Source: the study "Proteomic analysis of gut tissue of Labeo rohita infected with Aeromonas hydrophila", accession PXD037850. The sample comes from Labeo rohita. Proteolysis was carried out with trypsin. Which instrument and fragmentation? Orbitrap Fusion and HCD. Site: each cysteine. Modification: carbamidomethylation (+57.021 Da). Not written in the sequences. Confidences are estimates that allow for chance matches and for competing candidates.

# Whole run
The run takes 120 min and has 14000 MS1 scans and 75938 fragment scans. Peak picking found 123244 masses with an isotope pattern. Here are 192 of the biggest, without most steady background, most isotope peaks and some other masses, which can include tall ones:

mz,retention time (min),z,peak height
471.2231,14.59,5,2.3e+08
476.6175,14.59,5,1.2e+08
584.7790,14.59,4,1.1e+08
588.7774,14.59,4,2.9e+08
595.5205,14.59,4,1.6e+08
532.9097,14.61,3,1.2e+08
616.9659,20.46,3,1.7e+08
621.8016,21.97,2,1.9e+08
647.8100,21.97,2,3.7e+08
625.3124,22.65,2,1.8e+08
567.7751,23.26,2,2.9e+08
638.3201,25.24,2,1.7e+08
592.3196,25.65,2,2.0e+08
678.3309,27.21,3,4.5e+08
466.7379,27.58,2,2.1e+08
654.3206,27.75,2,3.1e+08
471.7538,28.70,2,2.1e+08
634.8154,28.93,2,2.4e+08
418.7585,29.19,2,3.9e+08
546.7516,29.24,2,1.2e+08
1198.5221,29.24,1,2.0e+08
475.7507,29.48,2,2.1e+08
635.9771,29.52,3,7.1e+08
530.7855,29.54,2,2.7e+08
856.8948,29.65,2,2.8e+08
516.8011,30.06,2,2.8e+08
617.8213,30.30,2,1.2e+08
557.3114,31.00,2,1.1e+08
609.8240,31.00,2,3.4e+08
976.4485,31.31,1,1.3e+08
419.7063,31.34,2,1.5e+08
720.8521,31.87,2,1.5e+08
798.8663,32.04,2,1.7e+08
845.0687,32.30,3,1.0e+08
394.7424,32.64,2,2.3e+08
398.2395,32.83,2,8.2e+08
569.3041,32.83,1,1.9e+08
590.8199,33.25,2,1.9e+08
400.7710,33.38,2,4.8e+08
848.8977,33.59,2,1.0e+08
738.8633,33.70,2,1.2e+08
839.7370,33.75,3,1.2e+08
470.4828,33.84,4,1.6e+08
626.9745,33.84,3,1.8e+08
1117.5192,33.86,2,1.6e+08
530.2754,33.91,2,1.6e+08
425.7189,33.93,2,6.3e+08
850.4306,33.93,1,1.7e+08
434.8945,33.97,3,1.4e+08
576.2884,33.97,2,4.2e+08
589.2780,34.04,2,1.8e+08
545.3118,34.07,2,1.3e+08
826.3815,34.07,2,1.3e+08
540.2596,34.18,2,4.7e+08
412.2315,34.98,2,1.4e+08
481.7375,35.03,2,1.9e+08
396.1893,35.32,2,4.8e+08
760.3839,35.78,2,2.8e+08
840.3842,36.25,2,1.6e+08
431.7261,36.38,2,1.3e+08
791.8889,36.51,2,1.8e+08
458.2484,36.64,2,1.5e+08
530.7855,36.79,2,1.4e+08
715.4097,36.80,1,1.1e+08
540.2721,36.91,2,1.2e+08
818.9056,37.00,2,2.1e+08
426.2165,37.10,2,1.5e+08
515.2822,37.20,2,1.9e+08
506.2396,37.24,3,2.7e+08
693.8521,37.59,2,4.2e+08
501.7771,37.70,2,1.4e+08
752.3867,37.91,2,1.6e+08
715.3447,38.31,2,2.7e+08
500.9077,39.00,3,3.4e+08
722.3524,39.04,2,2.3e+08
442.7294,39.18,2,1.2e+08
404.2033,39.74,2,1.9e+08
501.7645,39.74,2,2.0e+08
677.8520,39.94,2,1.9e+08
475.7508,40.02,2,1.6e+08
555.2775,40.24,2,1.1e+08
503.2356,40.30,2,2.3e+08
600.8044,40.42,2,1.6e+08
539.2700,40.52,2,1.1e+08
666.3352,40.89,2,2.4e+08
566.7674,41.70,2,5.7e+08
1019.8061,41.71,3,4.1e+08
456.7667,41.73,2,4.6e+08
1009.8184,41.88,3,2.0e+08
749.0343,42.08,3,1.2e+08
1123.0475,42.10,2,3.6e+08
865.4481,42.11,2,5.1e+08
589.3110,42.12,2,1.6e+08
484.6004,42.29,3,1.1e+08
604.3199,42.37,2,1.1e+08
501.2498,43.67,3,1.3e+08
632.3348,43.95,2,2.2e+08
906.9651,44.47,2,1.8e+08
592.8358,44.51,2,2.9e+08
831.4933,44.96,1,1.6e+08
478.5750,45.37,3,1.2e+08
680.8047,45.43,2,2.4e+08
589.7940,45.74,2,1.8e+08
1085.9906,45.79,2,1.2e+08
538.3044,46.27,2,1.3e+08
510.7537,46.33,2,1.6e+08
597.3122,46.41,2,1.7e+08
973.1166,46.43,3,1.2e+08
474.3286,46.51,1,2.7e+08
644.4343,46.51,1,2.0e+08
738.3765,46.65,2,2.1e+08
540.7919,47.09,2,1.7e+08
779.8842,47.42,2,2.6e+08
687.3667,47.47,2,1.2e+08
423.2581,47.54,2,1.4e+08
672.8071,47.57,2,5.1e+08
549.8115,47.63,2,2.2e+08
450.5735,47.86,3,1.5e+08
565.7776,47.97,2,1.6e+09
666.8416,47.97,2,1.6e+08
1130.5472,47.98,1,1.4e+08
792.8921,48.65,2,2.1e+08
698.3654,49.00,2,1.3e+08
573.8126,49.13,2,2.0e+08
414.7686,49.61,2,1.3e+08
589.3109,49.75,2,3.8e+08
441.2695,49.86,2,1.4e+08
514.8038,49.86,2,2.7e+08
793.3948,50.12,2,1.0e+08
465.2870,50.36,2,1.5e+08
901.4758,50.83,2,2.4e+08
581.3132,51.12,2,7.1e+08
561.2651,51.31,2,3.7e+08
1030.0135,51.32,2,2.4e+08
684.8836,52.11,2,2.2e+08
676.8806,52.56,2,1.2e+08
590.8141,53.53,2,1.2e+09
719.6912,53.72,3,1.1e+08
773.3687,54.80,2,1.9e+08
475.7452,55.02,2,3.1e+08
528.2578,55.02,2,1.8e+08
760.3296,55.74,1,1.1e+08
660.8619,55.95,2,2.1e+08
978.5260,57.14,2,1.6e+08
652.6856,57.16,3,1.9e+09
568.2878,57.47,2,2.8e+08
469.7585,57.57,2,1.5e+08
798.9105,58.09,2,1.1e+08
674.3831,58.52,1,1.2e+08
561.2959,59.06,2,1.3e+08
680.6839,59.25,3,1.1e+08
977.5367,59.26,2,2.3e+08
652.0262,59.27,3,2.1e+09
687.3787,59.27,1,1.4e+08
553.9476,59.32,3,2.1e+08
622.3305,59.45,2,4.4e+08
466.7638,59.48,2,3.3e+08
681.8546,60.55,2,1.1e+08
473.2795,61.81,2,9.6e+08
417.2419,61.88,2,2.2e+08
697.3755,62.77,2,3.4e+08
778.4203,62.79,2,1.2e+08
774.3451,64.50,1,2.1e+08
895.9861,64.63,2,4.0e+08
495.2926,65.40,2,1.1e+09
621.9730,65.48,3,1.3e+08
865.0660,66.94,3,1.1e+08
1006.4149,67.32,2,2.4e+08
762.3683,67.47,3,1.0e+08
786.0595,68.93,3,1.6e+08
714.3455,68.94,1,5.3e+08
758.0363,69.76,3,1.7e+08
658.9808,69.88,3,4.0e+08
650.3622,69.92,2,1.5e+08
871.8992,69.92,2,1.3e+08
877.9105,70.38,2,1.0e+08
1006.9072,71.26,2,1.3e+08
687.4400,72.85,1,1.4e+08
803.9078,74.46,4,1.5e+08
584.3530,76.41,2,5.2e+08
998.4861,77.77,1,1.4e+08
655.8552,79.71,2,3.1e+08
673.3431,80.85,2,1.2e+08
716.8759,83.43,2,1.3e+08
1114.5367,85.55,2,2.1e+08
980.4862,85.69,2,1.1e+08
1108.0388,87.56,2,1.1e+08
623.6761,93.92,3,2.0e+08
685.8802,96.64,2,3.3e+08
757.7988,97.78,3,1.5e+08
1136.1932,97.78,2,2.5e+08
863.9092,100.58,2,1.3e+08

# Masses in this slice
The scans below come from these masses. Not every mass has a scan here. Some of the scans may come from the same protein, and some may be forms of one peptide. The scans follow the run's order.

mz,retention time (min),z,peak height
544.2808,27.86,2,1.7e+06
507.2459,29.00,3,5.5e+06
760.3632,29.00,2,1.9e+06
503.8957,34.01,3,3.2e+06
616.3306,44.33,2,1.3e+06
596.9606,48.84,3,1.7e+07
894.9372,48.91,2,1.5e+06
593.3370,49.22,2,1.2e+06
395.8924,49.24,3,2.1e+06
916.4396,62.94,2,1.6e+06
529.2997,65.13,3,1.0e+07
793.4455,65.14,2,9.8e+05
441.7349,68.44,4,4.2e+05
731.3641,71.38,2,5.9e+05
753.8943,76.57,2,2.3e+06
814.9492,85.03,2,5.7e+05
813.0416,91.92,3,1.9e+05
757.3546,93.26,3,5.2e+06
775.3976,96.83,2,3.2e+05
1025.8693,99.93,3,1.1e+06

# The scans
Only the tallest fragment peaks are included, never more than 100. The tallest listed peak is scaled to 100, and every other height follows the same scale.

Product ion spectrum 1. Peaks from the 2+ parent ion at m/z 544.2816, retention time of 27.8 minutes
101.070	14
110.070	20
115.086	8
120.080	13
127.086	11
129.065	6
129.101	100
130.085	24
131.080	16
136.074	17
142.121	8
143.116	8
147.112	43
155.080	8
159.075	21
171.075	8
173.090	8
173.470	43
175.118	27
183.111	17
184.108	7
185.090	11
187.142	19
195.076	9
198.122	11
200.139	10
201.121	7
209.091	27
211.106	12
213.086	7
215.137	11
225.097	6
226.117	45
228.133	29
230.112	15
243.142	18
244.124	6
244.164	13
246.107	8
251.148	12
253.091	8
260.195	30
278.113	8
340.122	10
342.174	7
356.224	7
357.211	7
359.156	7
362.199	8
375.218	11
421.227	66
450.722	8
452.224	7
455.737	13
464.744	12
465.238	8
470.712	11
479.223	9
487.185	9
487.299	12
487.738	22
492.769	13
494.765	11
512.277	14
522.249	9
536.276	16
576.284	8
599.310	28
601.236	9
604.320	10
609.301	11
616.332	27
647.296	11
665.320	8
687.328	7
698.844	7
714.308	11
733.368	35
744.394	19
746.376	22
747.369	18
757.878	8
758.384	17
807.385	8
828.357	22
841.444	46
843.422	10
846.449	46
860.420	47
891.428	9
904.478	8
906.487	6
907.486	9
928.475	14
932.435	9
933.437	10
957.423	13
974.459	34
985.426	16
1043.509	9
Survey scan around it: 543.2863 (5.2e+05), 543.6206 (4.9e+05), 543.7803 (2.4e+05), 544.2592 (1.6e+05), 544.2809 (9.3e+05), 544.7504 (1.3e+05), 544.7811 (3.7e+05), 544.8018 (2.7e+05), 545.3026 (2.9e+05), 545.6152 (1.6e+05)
Candidate peptides: {"INNFSHDIK": "99%"}
From: Plastin-3 (ROHU_022594, A0A498MZT6)
Marked peaks:
- 147.112: y1 +K
- 260.195: y2 +I
- 375.218: y3 +D
- 512.277: y4 +H
- 599.310: y5 +S
- 746.376: y6 +F
- 860.420: y7 +N
- 974.459: y8 +N
- 487.738: y8++
- 228.133: b2 +IN
- 342.174: b3 +N
- 828.357: b7
- 129.101: y1-H2O
- 130.085: y1-NH3
- 357.211: y3-H2O
- 479.223: y8-NH3++
- 211.106: b2-NH3
- 200.139: a2
- 340.122: int(SHD)
- 110.070: imm H
- 120.080: imm F
Further peaks fit a co-eluting peptide: NKLEELTNK, charge 2, m/z 544.80; its peaks: b2 243.142, b3 356.224, y3 362.199, y6 733.368, y7 846.449

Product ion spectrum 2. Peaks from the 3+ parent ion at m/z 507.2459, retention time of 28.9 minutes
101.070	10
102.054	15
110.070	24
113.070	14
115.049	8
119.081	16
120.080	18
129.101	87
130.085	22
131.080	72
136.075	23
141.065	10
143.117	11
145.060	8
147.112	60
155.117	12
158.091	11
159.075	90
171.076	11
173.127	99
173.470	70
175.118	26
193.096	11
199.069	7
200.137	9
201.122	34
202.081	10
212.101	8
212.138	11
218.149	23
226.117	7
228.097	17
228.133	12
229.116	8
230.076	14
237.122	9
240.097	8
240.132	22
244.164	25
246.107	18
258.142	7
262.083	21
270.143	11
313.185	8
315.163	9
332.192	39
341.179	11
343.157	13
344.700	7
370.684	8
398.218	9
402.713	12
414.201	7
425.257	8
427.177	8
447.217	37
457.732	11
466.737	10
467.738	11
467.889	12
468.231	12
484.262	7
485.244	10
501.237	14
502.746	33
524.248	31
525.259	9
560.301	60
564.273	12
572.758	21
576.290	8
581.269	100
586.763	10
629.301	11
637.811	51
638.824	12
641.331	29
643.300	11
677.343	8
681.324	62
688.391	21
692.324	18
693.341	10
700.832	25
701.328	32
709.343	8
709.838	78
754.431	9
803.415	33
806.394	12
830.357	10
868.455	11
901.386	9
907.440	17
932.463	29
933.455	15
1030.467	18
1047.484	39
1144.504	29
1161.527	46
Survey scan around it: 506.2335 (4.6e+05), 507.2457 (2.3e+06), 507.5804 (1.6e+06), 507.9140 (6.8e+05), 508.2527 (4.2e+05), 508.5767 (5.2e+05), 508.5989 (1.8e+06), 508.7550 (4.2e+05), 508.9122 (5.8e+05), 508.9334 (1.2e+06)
Candidate peptides: {"TGSLNDEDKLDNAK": "99%"}
From: Plastin-3 (ROHU_022594, A0A498MZT6)
Marked peaks:
- 147.112: y1 +K
- 218.149: y2 +A
- 332.192: y3 +N
- 447.217: y4 +D
- 560.301: y5 +L
- 688.391: y6 +K
- 344.700: y6++
- 803.415: y7 +D
- 932.463: y8 +E
- 466.737: y8++
- 1047.484: y9 +D
- 524.248: y9++
- 1161.527: y10 +N
- 581.269: y10++
- 637.811: y11++ +L
- 681.324: y12++ +S
- 709.838: y13++ +G
- 159.075: b2 +TG
- 246.107: b3 +S
- 129.101: y1-H2O
- 130.085: y1-NH3
- 200.137: y2-H2O
- 201.122: y2-NH3
- 315.163: y3-NH3
- 457.732: y8-H2O++
- 1030.467: y9-NH3
- 1144.504: y10-NH3
- 572.758: y10-NH3++
- 629.301: y11-NH3++
- 700.832: y13-H2O++
- 701.328: y13-NH3++
- 141.065: b2-H2O
- 228.097: b3-H2O
- 341.179: b4-H2O
- 131.080: a2
- 501.237: p-H2O+++
- 145.060: int(GS)
- 202.081: int(ND-CO)
- 228.133: int(LN)
- 229.116: int(LD)
- 230.076: int(ND)
- 240.132: int(GSL-H2O)
- 258.142: int(GSL)
- 343.157: int(LND)
- 102.054: imm E

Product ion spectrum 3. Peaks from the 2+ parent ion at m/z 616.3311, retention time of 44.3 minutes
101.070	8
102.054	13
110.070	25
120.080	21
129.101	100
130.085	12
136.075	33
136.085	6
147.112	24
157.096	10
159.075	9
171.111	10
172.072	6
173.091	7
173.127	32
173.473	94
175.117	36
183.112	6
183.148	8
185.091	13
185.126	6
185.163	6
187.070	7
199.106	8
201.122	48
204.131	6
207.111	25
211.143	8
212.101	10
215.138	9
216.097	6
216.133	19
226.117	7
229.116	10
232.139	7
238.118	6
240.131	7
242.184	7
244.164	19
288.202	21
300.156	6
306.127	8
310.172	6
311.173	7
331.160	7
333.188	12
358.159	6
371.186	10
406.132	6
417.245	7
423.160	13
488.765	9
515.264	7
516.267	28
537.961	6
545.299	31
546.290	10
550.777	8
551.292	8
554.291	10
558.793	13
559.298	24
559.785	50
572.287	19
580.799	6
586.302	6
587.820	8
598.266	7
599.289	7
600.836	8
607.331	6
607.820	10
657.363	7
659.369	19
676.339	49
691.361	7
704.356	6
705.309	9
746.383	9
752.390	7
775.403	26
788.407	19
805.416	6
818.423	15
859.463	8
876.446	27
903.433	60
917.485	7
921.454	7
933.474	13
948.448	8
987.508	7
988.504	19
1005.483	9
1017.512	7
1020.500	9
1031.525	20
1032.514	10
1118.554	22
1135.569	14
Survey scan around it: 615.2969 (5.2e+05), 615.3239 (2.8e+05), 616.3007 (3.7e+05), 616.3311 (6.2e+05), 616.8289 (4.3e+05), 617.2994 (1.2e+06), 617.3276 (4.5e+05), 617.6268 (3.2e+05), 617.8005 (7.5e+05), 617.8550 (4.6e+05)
Candidate peptides: {"ISKDELEELR": "99%"}
From: Plastin-3 (ROHU_022594, A0A498MZT6)
Marked peaks:
- 175.117: y1 +R
- 288.202: y2 +L
- 417.245: y3 +E
- 546.290: y4 +E
- 659.369: y5 +L
- 788.407: y6 +E
- 903.433: y7 +D
- 1031.525: y8 +K
- 516.267: y8++
- 1118.554: y9 +S
- 559.785: y9++
- 201.122: b2 +IS
- 550.777: y9-H2O++
- 183.112: b2-H2O
- 173.127: a2
- 607.331: p-H2O++
- 607.820: p-NH3++
- 331.160: int(SKD)
- 358.159: int(DEL)
- 102.054: imm E

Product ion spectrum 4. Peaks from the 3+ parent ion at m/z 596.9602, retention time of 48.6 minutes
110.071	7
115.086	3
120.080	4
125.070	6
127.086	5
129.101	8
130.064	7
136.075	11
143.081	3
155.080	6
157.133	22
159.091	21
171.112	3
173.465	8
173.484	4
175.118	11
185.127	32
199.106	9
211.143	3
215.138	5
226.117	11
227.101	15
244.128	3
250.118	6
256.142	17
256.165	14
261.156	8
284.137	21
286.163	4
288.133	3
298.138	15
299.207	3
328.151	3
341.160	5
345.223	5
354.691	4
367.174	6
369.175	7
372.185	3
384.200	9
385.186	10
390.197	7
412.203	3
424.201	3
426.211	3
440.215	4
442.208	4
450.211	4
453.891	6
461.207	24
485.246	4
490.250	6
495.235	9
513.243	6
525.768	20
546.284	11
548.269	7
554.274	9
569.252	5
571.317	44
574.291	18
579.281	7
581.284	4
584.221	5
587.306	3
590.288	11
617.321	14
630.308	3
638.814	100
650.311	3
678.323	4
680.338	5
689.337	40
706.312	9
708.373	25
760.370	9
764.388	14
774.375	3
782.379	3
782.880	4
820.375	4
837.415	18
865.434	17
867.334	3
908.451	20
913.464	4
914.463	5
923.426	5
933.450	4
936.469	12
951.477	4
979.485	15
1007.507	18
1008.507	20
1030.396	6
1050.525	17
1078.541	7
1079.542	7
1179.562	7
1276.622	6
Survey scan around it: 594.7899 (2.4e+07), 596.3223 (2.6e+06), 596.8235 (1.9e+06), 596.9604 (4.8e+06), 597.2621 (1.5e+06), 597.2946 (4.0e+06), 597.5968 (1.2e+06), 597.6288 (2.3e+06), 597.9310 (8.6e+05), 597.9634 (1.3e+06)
Candidate peptides: {"AGPWTPEAAAEHPEAVR": "99%"}
From: Betaine--homocysteine S-methyltransferase 1 (ROHU_035422, A0A498LHW4)
Marked peaks:
- 175.118: y1 +R
- 345.223: y3 +AV
- 571.317: y5 +PE
- 286.163: y5++
- 708.373: y6 +H
- 354.691: y6++
- 837.415: y7 +E
- 908.451: y8 +A
- 979.485: y9 +A
- 490.250: y9++
- 1050.525: y10 +A
- 525.768: y10++
- 1179.562: y11 +E
- 590.288: y11++
- 1276.622: y12 +P
- 638.814: y12++
- 689.337: y13++ +T
- 782.379: y14++ +W
- 554.274: y15+++ +P
- 226.117: b3 +AGP
- 513.243: b5 +WT
- 581.284: y11-H2O++
- 680.338: y13-H2O++
- 495.235: b5-H2O
- 485.246: a5
- 115.086: int(AA-CO)
- 127.086: int(GP-CO)
- 143.081: int(AA)
- 155.080: int(GP)
- 171.112: int(AV)
- 199.106: int(TP)
- 227.101: int(PE)
- 256.142: int(PW-CO)
- 284.137: int(PW)
- 288.133: int(WT)
- 298.138: int(PEA)
- 328.151: int(TPE)
- 341.160: int(GPW)
- 367.174: int(PWT-H2O)
- 369.175: int(PEAA)
- 385.186: int(PWT)
- 440.215: int(PEAAA)
- 442.208: int(GPWT)
- 569.252: int(PEAAAE)
- 110.071: imm H
- 159.091: imm W
- 782.880: y14++ 13C
Further peaks fit a co-eluting peptide: GHCQTPGEYWLGNDR, charge 3, m/z 597.26; its peaks: y4 461.207, y5 574.291, b5 584.221, y6 760.370, b8 867.334, y7 923.426, b9 1030.396

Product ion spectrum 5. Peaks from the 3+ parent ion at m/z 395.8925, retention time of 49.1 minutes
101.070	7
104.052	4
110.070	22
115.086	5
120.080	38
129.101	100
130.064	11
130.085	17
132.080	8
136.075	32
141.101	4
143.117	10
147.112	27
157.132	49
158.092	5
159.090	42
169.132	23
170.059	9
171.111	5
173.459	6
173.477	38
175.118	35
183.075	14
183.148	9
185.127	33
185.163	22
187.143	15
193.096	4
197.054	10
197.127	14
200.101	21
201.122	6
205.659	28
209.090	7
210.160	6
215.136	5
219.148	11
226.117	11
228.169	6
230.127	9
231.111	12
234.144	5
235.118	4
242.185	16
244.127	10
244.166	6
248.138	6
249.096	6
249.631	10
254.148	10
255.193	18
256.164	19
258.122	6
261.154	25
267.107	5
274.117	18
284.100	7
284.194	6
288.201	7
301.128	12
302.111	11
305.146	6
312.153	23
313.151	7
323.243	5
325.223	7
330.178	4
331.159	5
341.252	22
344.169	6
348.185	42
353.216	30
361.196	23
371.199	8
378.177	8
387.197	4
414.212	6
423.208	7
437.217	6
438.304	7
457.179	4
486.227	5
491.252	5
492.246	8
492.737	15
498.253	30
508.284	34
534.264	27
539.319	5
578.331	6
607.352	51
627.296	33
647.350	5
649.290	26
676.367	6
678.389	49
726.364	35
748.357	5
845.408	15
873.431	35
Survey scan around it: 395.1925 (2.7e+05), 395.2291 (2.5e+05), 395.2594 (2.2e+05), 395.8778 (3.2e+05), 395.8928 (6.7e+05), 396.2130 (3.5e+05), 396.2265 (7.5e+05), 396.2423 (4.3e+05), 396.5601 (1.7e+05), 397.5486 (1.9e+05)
Candidate peptides: {"IKVPVDWSNK": "99%"}
From: Plastin-3 (ROHU_022594, A0A498MZT6)
Marked peaks:
- 147.112: y1 +K
- 261.154: y2 +N
- 348.185: y3 +S
- 534.264: y4 +W
- 649.290: y5 +D
- 748.357: y6 +V
- 845.408: y7 +P
- 423.208: y7++
- 242.185: b2 +IK
- 341.252: b3 +V
- 438.304: b4 +P
- 129.101: y1-H2O
- 130.085: y1-NH3
- 244.127: y2-NH3
- 330.178: y3-H2O
- 331.159: y3-NH3
- 323.243: b3-H2O
- 159.090: imm W
Further peaks fit a co-eluting peptide: LAQFVEHWR, charge 3, m/z 395.88; its peaks: y1 175.118, b2 185.127, y2 361.196, y3 498.253, y4 627.296, y5 726.364, y6 873.431

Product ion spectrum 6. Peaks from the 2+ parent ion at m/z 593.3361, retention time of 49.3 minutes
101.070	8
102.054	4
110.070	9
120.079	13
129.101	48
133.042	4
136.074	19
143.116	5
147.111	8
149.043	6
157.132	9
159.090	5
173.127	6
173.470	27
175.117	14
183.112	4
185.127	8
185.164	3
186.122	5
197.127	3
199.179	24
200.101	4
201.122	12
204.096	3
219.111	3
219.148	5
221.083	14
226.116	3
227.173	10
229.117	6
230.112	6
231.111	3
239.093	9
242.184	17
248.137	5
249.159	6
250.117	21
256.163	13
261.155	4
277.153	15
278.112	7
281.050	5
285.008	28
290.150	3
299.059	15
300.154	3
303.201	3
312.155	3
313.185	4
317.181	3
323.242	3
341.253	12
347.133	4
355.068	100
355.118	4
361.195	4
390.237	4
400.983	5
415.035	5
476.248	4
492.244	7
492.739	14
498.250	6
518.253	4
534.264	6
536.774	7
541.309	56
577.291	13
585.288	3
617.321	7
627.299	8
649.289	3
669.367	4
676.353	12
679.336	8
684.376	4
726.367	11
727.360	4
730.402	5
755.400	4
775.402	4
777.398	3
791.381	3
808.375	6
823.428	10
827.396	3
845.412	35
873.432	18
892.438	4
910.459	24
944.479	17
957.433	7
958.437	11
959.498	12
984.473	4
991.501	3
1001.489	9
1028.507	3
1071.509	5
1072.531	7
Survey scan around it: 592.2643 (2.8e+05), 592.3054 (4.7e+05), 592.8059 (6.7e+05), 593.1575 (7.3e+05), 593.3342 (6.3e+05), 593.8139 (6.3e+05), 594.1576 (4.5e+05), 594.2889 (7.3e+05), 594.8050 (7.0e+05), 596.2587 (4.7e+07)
The same neutral mass as scan 5, in a different charge state and at about the same time. Shared peaks include scan 5's b2, b3, y1, y2, y4, y5 and y7.
Candidate peptides: {"IKVPVDWSNK": "90%"}
From: Plastin-3 (ROHU_022594, A0A498MZT6)
Marked peaks:
- 147.111: y1 +K
- 261.155: y2 +N
- 534.264: y4 +WS
- 649.289: y5 +D
- 845.412: y7 +PV
- 944.479: y8 +V
- 242.184: b2 +IK
- 341.253: b3 +V
- 129.101: y1-H2O
- 827.396: y7-H2O
- 323.242: b3-H2O
- 159.090: imm W
Further peaks fit a co-eluting peptide: LAQFVEHWR, charge 2, m/z 593.31; its peaks: y1 175.117, b2 185.127, b3 313.185, y2 361.195, y4 627.299, y5 726.367, y6 873.432, y7 1001.489, y8 1072.531

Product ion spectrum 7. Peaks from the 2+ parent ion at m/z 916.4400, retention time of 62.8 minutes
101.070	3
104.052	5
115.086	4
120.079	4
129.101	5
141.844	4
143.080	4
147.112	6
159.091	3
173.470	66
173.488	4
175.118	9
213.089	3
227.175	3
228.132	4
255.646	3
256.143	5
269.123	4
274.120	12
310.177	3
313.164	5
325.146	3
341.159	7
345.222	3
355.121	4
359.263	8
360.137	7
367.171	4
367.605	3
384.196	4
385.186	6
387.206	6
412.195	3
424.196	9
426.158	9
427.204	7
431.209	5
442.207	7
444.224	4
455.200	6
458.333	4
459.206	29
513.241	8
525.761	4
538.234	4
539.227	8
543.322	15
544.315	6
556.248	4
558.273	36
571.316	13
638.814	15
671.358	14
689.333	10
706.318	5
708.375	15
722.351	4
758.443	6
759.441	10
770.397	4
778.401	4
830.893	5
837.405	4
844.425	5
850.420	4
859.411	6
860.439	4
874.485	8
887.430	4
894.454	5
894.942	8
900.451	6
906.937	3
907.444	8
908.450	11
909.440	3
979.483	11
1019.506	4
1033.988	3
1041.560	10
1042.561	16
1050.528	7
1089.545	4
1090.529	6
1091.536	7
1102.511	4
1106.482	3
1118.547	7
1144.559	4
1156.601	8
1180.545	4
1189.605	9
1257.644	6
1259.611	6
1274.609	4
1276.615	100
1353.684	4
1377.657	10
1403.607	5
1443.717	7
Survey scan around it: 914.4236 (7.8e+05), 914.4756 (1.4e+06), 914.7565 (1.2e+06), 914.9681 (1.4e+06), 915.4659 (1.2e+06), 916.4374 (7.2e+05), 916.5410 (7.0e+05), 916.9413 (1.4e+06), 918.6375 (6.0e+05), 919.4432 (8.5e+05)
Against scan 4, this peptide measures about 43.01 Da heavier. The peaks in common include scan 4's y7, y8, y9, y10, y10++, y12, y12++ and y13++. Shifted by that mass: that scan's b3 to 269.123, b5 to 556.248.
Candidate peptides: {"[+43.0058]-AGPWTPEAAAEHPEAVR": "75%"}
From: Betaine--homocysteine S-methyltransferase 1 (ROHU_035422, A0A498LHW4), if the peptide is right
Marked peaks:
- 175.118: y1 +R
- 345.222: y3 +AV
- 571.316: y5 +PE
- 708.375: y6 +H
- 837.405: y7 +E
- 908.450: y8 +A
- 979.483: y9 +A
- 1050.528: y10 +A
- 525.761: y10++
- 1276.615: y12 +PE
- 638.814: y12++
- 1377.657: y13 +T
- 689.333: y13++
- 830.893: y15++ +PW
- 859.411: y16++ +G
- 269.123: b3 +[+43.0058]-AGP
- 455.200: b4 +W
- 556.248: b5 +T
- 1259.611: y12-NH3
- 850.420: y16-H2O++
- 538.234: b5-H2O
- 1106.482: b11-H2O
- 427.204: a4
- 341.159: int(GPW)
- 367.171: int(PWT-H2O)
- 385.186: int(PWT)
- 442.207: int(GPWT)
- 159.091: imm W

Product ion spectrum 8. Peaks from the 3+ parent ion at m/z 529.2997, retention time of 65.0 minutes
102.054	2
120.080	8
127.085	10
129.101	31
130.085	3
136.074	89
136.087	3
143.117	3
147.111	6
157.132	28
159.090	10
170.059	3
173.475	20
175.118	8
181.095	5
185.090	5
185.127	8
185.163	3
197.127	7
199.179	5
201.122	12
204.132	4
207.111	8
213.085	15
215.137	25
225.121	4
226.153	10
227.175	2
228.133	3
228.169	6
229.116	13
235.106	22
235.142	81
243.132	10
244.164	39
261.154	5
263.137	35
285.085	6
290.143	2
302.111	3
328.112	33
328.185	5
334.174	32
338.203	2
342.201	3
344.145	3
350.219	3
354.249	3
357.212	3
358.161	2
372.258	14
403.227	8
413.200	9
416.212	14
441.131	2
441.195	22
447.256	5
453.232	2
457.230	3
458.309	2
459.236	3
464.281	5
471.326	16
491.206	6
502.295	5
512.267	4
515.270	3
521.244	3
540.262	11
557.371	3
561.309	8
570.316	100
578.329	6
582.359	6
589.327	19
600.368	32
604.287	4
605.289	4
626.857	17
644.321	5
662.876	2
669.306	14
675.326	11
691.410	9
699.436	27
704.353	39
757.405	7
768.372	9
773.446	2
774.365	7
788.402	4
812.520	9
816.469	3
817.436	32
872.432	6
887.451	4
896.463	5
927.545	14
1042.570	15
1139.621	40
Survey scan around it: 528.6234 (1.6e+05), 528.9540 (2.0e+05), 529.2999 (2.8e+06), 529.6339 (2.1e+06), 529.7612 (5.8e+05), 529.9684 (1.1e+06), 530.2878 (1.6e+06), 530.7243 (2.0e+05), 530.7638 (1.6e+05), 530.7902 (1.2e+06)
Candidate peptides: {"VYALPDDLVEVKPK": "99%"}
From: Plastin-3 (ROHU_022594, A0A498MZT6)
Marked peaks:
- 147.111: y1 +K
- 244.164: y2 +P
- 372.258: y3 +K
- 471.326: y4 +V
- 600.368: y5 +E
- 699.436: y6 +V
- 350.219: y6++
- 812.520: y7 +L
- 927.545: y8 +D
- 464.281: y8++
- 1042.570: y9 +D
- 1139.621: y10 +P
- 570.316: y10++
- 626.857: y11++ +L
- 263.137: b2 +VY
- 334.174: b3 +A
- 447.256: b4 +L
- 774.365: b7 +PDD
- 887.451: b8 +L
- 129.101: y1-H2O
- 130.085: y1-NH3
- 226.153: y2-H2O
- 354.249: y3-H2O
- 582.359: y5-H2O
- 561.309: y10-H2O++
- 235.142: a2
- 157.132: int(AL-CO)
- 185.090: int(PD-CO)
- 185.127: int(AL)
- 201.122: int(DL-CO)
- 207.111: int(YA-CO)
- 213.085: int(PD)
- 228.169: int(VK)
- 229.116: int(DL)
- 235.106: int(YA)
- 328.112: int(PDD)
- 328.185: int(DLV)
- 342.201: int(LVE)
- 344.145: int(DDL)
- 357.212: int(EVK)
- 441.195: int(LPDD)
- 457.230: int(DLVE)
- 540.262: int(PDDLV)
- 669.306: int(PDDLVE)
- 102.054: imm E
- 136.074: imm Y
Further peaks fit a co-eluting peptide: EIIDSVLDR, charge 2, m/z 530.29; its peaks: y1 175.118, b2 243.132, y2 290.143, y3 403.227, y4 502.295, y5 589.327, y6 704.353, y7 817.436

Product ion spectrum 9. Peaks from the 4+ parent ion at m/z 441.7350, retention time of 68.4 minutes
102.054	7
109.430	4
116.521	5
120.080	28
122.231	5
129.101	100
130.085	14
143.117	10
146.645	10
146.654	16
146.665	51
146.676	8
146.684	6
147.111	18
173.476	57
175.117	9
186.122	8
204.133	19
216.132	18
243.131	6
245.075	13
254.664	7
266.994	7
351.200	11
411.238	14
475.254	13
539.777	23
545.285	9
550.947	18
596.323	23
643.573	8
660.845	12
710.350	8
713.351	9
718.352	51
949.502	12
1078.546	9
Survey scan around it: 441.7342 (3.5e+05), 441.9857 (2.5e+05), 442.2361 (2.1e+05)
Candidate peptides: {"ISKDELEELREAFGK": "99%"}
From: Plastin-3 (ROHU_022594, A0A498MZT6)
Marked peaks:
- 147.111: y1 +K
- 204.133: y2 +G
- 351.200: y3 +F
- 949.502: y8
- 475.254: y8++
- 1078.546: y9 +E
- 539.777: y9++
- 596.323: y10++ +L
- 660.845: y11++ +E
- 718.352: y12++ +D
- 550.947: y14+++ +SK
- 129.101: y1-H2O
- 130.085: y1-NH3
- 186.122: y2-H2O
- 102.054: imm E
- 120.080: imm F

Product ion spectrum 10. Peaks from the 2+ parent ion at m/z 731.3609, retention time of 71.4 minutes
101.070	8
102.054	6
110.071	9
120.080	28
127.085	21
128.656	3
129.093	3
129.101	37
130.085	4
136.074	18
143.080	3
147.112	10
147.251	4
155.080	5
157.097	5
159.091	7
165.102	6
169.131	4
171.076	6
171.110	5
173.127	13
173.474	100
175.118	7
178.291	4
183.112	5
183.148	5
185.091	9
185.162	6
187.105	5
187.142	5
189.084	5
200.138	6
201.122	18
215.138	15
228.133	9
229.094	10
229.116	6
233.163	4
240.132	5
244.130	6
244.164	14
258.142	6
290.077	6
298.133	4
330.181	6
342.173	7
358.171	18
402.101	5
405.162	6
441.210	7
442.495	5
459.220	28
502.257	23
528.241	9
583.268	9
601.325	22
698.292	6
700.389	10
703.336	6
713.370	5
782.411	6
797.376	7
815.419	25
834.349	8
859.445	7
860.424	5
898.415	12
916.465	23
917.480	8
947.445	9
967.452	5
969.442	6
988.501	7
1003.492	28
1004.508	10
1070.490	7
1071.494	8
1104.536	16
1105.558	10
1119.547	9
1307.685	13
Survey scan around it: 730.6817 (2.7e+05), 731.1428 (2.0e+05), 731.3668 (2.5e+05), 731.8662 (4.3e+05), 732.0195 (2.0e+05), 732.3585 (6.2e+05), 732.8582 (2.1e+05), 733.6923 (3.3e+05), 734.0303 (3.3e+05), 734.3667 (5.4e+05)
Candidate peptides: {"[-17.0265]-QFVTSTDVVSGNPK": "90%"}
From: Plastin-3 (ROHU_022594, A0A498MZT6)
Marked peaks:
- 147.112: y1 +K
- 244.164: y2 +P
- 502.257: y5 +SGN
- 601.325: y6 +V
- 700.389: y7 +V
- 815.419: y8 +D
- 916.465: y9 +T
- 1003.492: y10 +S
- 1104.536: y11 +T
- 358.171: b3 +[-17.0265]-QFV
- 459.220: b4 +T
- 129.101: y1-H2O
- 130.085: y1-NH3
- 441.210: b4-H2O
- 528.241: b5-H2O
- 330.181: a3
- 101.070: imm Q
- 120.080: imm F
Further peaks fit a co-eluting peptide: EKPSYICEITATVDYTGDK, charge 3, m/z 730.68; its peaks: b2 258.142, y5 583.268, y6 698.292, y9 969.442, y10 1070.490

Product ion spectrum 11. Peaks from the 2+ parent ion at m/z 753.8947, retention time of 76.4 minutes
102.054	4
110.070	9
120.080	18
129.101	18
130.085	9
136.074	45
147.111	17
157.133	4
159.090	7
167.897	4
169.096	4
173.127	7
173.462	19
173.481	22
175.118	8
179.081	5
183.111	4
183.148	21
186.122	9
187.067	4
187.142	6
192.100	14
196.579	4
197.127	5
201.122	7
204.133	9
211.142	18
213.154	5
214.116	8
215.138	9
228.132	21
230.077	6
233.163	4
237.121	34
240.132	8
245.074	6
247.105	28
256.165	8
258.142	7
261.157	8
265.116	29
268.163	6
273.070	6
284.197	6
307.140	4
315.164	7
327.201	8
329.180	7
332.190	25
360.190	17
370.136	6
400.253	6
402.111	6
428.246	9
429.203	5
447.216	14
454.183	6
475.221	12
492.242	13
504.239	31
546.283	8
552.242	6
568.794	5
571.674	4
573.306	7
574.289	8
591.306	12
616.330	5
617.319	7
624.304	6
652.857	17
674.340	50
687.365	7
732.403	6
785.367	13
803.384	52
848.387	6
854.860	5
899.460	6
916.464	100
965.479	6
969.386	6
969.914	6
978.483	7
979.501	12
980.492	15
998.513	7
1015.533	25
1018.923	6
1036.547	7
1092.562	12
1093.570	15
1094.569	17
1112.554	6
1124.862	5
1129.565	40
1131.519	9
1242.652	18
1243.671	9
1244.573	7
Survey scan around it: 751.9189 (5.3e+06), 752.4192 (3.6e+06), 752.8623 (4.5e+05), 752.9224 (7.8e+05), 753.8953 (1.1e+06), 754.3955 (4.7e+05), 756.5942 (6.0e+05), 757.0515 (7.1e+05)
Candidate peptides: {"YTLNVLEGLGDGQK": "99%"}
From: Plastin-3 (ROHU_022594, A0A498MZT6)
Marked peaks:
- 147.111: y1 +K
- 332.190: y3 +GQ
- 447.216: y4 +D
- 504.239: y5 +G
- 617.319: y6 +L
- 674.340: y7 +G
- 803.384: y8 +E
- 916.464: y9 +L
- 1015.533: y10 +V
- 1129.565: y11 +N
- 1242.652: y12 +L
- 265.116: b2 +YT
- 492.242: b4 +LN
- 591.306: b5 +V
- 129.101: y1-H2O
- 130.085: y1-NH3
- 258.142: y2-NH3
- 315.164: y3-NH3
- 429.203: y4-H2O
- 785.367: y8-H2O
- 998.513: y10-NH3
- 1112.554: y11-NH3
- 247.105: b2-H2O
- 360.190: b3-H2O
- 687.365: b6-NH3
- 237.121: a2
- 186.122: int(NV-CO)
- 187.142: int(TL-CO)
- 197.127: int(TL-H2O)
- 214.116: int(NV)
- 215.138: int(TL)
- 228.132: int(LN)
- 230.077: int(GDG)
- 327.201: int(LNV)
- 329.180: int(TLN)
- 428.246: int(TLNV)
- 102.054: imm E
- 136.074: imm Y

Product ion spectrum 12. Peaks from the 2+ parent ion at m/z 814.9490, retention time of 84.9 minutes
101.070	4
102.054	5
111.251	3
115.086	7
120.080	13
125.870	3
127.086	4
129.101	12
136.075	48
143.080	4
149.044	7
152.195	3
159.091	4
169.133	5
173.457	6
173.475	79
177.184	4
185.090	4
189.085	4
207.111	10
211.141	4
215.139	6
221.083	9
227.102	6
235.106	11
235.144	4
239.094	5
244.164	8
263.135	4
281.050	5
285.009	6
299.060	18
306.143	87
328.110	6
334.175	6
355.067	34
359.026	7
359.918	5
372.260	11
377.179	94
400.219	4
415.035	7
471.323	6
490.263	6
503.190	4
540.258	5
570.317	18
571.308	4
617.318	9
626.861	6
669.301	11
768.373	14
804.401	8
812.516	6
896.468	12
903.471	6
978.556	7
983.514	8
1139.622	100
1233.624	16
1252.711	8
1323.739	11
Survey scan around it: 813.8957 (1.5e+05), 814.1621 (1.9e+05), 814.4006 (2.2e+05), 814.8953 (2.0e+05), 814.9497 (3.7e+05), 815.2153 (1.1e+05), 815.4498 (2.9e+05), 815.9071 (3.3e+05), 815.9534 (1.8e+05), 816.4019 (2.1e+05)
Against scan 8, this peptide measures about 43.01 Da heavier. Recurring here: that scan's y2, y3, y4, y7, y10, y10++ and y11++. Moved by the same mass: scan 8's b2 to 306.143, b3 to 377.179, b4 to 490.263.
Candidate peptides: {"[+43.0058]-VYALPDDLVEVKPK": "80%"}
From: Plastin-3 (ROHU_022594, A0A498MZT6), if the peptide is right
Marked peaks:
- 244.164: y2 +PK
- 372.260: y3 +K
- 471.323: y4 +V
- 812.516: y7 +LVE
- 1139.622: y10 +PDD
- 570.317: y10++
- 1252.711: y11 +L
- 626.861: y11++
- 1323.739: y12 +A
- 143.080: b1 +[+43.0058]-V
- 306.143: b2 +Y
- 377.179: b3 +A
- 490.263: b4 +L
- 129.101: y1-H2O
- 115.086: a1
- 207.111: int(YA-CO)
- 211.141: int(LP)
- 235.106: int(YA)
- 328.110: int(PDD)
- 669.301: int(PDDLVE)
- 102.054: imm E
- 136.075: imm Y

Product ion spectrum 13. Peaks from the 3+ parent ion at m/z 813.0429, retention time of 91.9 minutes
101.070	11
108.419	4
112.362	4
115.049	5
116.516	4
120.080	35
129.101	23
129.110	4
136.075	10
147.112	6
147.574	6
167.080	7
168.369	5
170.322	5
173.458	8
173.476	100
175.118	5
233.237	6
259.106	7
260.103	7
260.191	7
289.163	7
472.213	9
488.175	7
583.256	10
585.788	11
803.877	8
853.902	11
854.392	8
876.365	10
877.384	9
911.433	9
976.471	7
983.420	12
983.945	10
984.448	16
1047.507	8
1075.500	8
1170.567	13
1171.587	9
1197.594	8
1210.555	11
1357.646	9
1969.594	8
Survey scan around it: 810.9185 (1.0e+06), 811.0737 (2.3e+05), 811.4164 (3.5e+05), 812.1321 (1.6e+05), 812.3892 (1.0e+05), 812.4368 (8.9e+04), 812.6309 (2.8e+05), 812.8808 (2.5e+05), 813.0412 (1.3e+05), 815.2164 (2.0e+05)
Candidate peptides: {"[+43.0058]-AGSNVMQTFTFYASDDKLENR": "80%"}
From: Betaine--homocysteine S-methyltransferase 1 (ROHU_035422, A0A498LHW4), if the peptide is right
Marked peaks:
- 175.118: y1 +R
- 289.163: y2 +N
- 976.471: y8
- 1047.507: y9 +A
- 1210.555: y10 +Y
- 1357.646: y11 +F
- 853.902: y14++ +TFT
- 115.049: b1 +[+43.0058]-A
- 259.106: b3 +GS
- 472.213: b5 +NV
- 101.070: imm Q
- 120.080: imm F
- 136.075: imm Y

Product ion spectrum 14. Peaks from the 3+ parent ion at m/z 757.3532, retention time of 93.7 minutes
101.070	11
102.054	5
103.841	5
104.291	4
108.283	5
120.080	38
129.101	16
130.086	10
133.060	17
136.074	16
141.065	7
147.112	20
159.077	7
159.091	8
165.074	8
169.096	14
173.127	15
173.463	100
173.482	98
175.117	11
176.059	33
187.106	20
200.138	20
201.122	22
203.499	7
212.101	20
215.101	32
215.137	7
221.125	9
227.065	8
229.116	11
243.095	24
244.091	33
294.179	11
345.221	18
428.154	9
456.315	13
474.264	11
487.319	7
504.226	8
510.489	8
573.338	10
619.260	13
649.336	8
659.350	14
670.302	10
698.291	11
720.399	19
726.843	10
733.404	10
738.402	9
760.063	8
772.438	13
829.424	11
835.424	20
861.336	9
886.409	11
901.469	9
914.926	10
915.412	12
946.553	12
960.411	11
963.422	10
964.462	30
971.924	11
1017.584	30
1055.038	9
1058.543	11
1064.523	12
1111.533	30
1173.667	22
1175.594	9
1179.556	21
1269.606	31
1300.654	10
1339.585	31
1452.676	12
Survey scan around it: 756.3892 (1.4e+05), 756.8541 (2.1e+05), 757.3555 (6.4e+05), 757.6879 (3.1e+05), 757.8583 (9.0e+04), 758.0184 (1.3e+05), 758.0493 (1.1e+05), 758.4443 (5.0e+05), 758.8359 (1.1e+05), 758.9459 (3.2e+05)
Candidate peptides: {"VDLNGN[+0.9840]GFICDYELHDLFK": "60%", "VDLN[+0.9840]GNGFICDYELHDLFK": "35%"}
From: Plastin-3 (ROHU_022594, A0A498MZT6)
Marked peaks for the leading candidate:
- 147.112: y1 +K
- 294.179: y2 +F
- 659.350: y5 +HDL
- 772.438: y6 +L
- 901.469: y7 +E
- 1064.523: y8 +Y
- 1179.556: y9 +D
- 1339.585: y10 +C
- 670.302: y10++
- 1452.676: y11 +I
- 726.843: y11++
- 886.409: y14++ +N[+0.9840]GF
- 914.926: y15++ +G
- 971.924: y16++ +N
- 215.101: b2 +VD
- 129.101: y1-H2O
- 130.086: y1-NH3
- 963.422: y16-NH3++
- 187.106: a2
- 102.054: imm E
- 120.080: imm F
- 136.074: imm Y

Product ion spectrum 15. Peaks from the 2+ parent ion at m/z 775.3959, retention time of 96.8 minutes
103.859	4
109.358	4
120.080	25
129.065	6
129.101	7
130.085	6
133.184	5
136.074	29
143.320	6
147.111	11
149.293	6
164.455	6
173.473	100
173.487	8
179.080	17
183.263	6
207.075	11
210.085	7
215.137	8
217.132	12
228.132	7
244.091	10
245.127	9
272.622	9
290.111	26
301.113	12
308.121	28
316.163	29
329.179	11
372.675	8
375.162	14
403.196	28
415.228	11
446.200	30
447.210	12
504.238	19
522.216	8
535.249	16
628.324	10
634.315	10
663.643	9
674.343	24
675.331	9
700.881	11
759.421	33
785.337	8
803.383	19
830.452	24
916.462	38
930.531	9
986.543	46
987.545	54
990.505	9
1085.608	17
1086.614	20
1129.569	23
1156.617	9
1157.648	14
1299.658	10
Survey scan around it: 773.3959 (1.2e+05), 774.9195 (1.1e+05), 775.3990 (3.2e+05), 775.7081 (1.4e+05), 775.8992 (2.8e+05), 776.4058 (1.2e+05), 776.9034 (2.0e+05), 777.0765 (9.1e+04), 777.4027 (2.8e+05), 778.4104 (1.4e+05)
Compared with scan 11, this peptide measures about 43.00 Da heavier. The peaks in common include scan 11's y1, y4, y5, y7, y8, y9 and y11. Shifted by that mass: scan 11's b2 to 308.121, b4 to 535.249, b5 to 634.315.
Candidate peptides: {"[+43.0058]-YTLNVLEGLGDGQK": "85%"}
From: Plastin-3 (ROHU_022594, A0A498MZT6)
Marked peaks:
- 147.111: y1 +K
- 447.210: y4 +DGQ
- 504.238: y5 +G
- 674.343: y7 +GL
- 803.383: y8 +E
- 916.462: y9 +L
- 1129.569: y11 +NV
- 207.075: b1 +[+43.0058]-Y
- 308.121: b2 +T
- 535.249: b4 +LN
- 634.315: b5 +V
- 129.101: y1-H2O
- 130.085: y1-NH3
- 290.111: b2-H2O
- 403.196: b3-H2O
- 179.080: a1
- 228.132: int(GLG)
- 301.113: int(DGQ)
- 329.179: int(TLN)
- 136.074: imm Y

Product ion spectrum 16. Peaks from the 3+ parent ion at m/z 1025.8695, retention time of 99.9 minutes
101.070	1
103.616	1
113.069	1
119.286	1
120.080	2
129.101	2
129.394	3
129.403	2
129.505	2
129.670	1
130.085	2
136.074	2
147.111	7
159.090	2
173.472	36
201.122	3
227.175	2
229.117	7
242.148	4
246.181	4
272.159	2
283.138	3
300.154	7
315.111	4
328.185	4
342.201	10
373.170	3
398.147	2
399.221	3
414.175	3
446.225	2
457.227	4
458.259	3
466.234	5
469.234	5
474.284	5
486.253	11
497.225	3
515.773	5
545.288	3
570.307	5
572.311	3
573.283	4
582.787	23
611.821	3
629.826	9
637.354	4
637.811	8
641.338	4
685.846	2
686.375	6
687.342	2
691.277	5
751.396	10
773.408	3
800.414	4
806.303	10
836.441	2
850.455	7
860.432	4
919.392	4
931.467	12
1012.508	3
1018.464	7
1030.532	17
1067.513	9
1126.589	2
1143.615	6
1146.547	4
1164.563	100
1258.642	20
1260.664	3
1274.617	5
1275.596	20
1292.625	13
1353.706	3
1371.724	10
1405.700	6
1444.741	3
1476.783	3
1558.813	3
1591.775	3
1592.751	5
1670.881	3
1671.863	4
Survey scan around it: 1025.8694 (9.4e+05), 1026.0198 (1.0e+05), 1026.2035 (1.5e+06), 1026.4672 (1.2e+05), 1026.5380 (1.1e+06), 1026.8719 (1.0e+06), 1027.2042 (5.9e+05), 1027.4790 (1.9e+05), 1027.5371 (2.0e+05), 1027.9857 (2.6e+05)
Candidate peptides: {"DKEISSSLAVLDLIDAIQPGCVNYDLVK": "99%"}
From: Plastin-3 (ROHU_022594, A0A498MZT6)
Marked peaks:
- 147.111: y1 +K
- 246.181: y2 +V
- 474.284: y4 +DL
- 637.354: y5 +Y
- 751.396: y6 +N
- 850.455: y7 +V
- 1067.513: y9 +GC
- 1164.563: y10 +P
- 582.787: y10++
- 1292.625: y11 +Q
- 1405.700: y12 +I
- 1591.775: y14 +DA
- 373.170: b3 +DKE
- 486.253: b4 +I
- 573.283: b5 +S
- 860.432: b8 +SSL
- 931.467: b9 +A
- 466.234: b9++
- 1030.532: b10 +V
- 515.773: b10++
- 1143.615: b11 +L
- 572.311: b11++
- 1258.642: b12 +D
- 629.826: b12++
- 1371.724: b13 +L
- 686.375: b13++
- 800.414: b15++ +ID
- 1670.881: b16 +A
- 129.101: y1-H2O
- 130.085: y1-NH3
- 1146.547: y10-H2O
- 1274.617: y11-H2O
- 1275.596: y11-NH3
- 637.811: y11-H2O++
- 469.234: b4-NH3
- 457.227: b9-H2O++
- 1012.508: b10-H2O
- 1126.589: b11-NH3
- 1353.706: b13-H2O
- 458.259: a4
- 545.288: a5
- 201.122: int(IS)
- 227.175: int(LI)
- 229.117: int(LD)
- 242.148: int(IQ)
- 272.159: int(SLA)
- 283.138: int(QPG)
- 300.154: int(IDA)
- 315.111: int(PGC)
- 328.185: int(VLD)
- 342.201: int(LDL)
- 399.221: int(AVLD)
- 414.175: int(PGCV)
- 101.070: imm Q
- 136.074: imm Y

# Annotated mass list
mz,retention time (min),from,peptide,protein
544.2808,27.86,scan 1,INNFSHDIK,Plastin-3 (A0A498MZT6)
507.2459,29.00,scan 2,TGSLNDEDKLDNAK,Plastin-3 (A0A498MZT6)
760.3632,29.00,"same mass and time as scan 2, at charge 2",TGSLNDEDKLDNAK,Plastin-3 (A0A498MZT6)
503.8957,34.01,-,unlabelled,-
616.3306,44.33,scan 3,ISKDELEELR,Plastin-3 (A0A498MZT6)
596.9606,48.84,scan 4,AGPWTPEAAAEHPEAVR,Betaine--homocysteine S-methyltransferase 1 (A0A498LHW4)
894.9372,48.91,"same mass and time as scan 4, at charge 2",AGPWTPEAAAEHPEAVR,Betaine--homocysteine S-methyltransferase 1 (A0A498LHW4)
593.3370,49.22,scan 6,IKVPVDWSNK,Plastin-3 (A0A498MZT6)
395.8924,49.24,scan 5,IKVPVDWSNK,Plastin-3 (A0A498MZT6)
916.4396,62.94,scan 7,[+43.0058]-AGPWTPEAAAEHPEAVR (uncertain),"Betaine--homocysteine S-methyltransferase 1 (A0A498LHW4), if the peptide is right"
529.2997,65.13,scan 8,VYALPDDLVEVKPK,Plastin-3 (A0A498MZT6)
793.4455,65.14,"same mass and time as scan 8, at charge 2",VYALPDDLVEVKPK,Plastin-3 (A0A498MZT6)
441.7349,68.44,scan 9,ISKDELEELREAFGK,Plastin-3 (A0A498MZT6)
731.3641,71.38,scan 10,[-17.0265]-QFVTSTDVVSGNPK,Plastin-3 (A0A498MZT6)
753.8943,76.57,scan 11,YTLNVLEGLGDGQK,Plastin-3 (A0A498MZT6)
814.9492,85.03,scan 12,[+43.0058]-VYALPDDLVEVKPK (uncertain),"Plastin-3 (A0A498MZT6), if the peptide is right"
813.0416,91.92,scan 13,[+43.0058]-AGSNVMQTFTFYASDDKLENR (uncertain),"Betaine--homocysteine S-methyltransferase 1 (A0A498LHW4), if the peptide is right"
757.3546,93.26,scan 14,VDLNGN[+0.9840]GFICDYELHDLFK (site uncertain),Plastin-3 (A0A498MZT6)
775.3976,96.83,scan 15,[+43.0058]-YTLNVLEGLGDGQK,Plastin-3 (A0A498MZT6)
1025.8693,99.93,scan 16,DKEISSSLAVLDLIDAIQPGCVNYDLVK,Plastin-3 (A0A498MZT6)

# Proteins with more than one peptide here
- Scans 1, 2, 3, 5, 6, 8, 9, 10, 11, 14, 15 and 16: 10 peptides of Plastin-3 (ROHU_022594, A0A498MZT6). These scans cover residues 5-38, 285-293, 347-360, 432-441, 502-515, 543-584 and 597-610 of its 627 residues. Scan 12 may belong here too.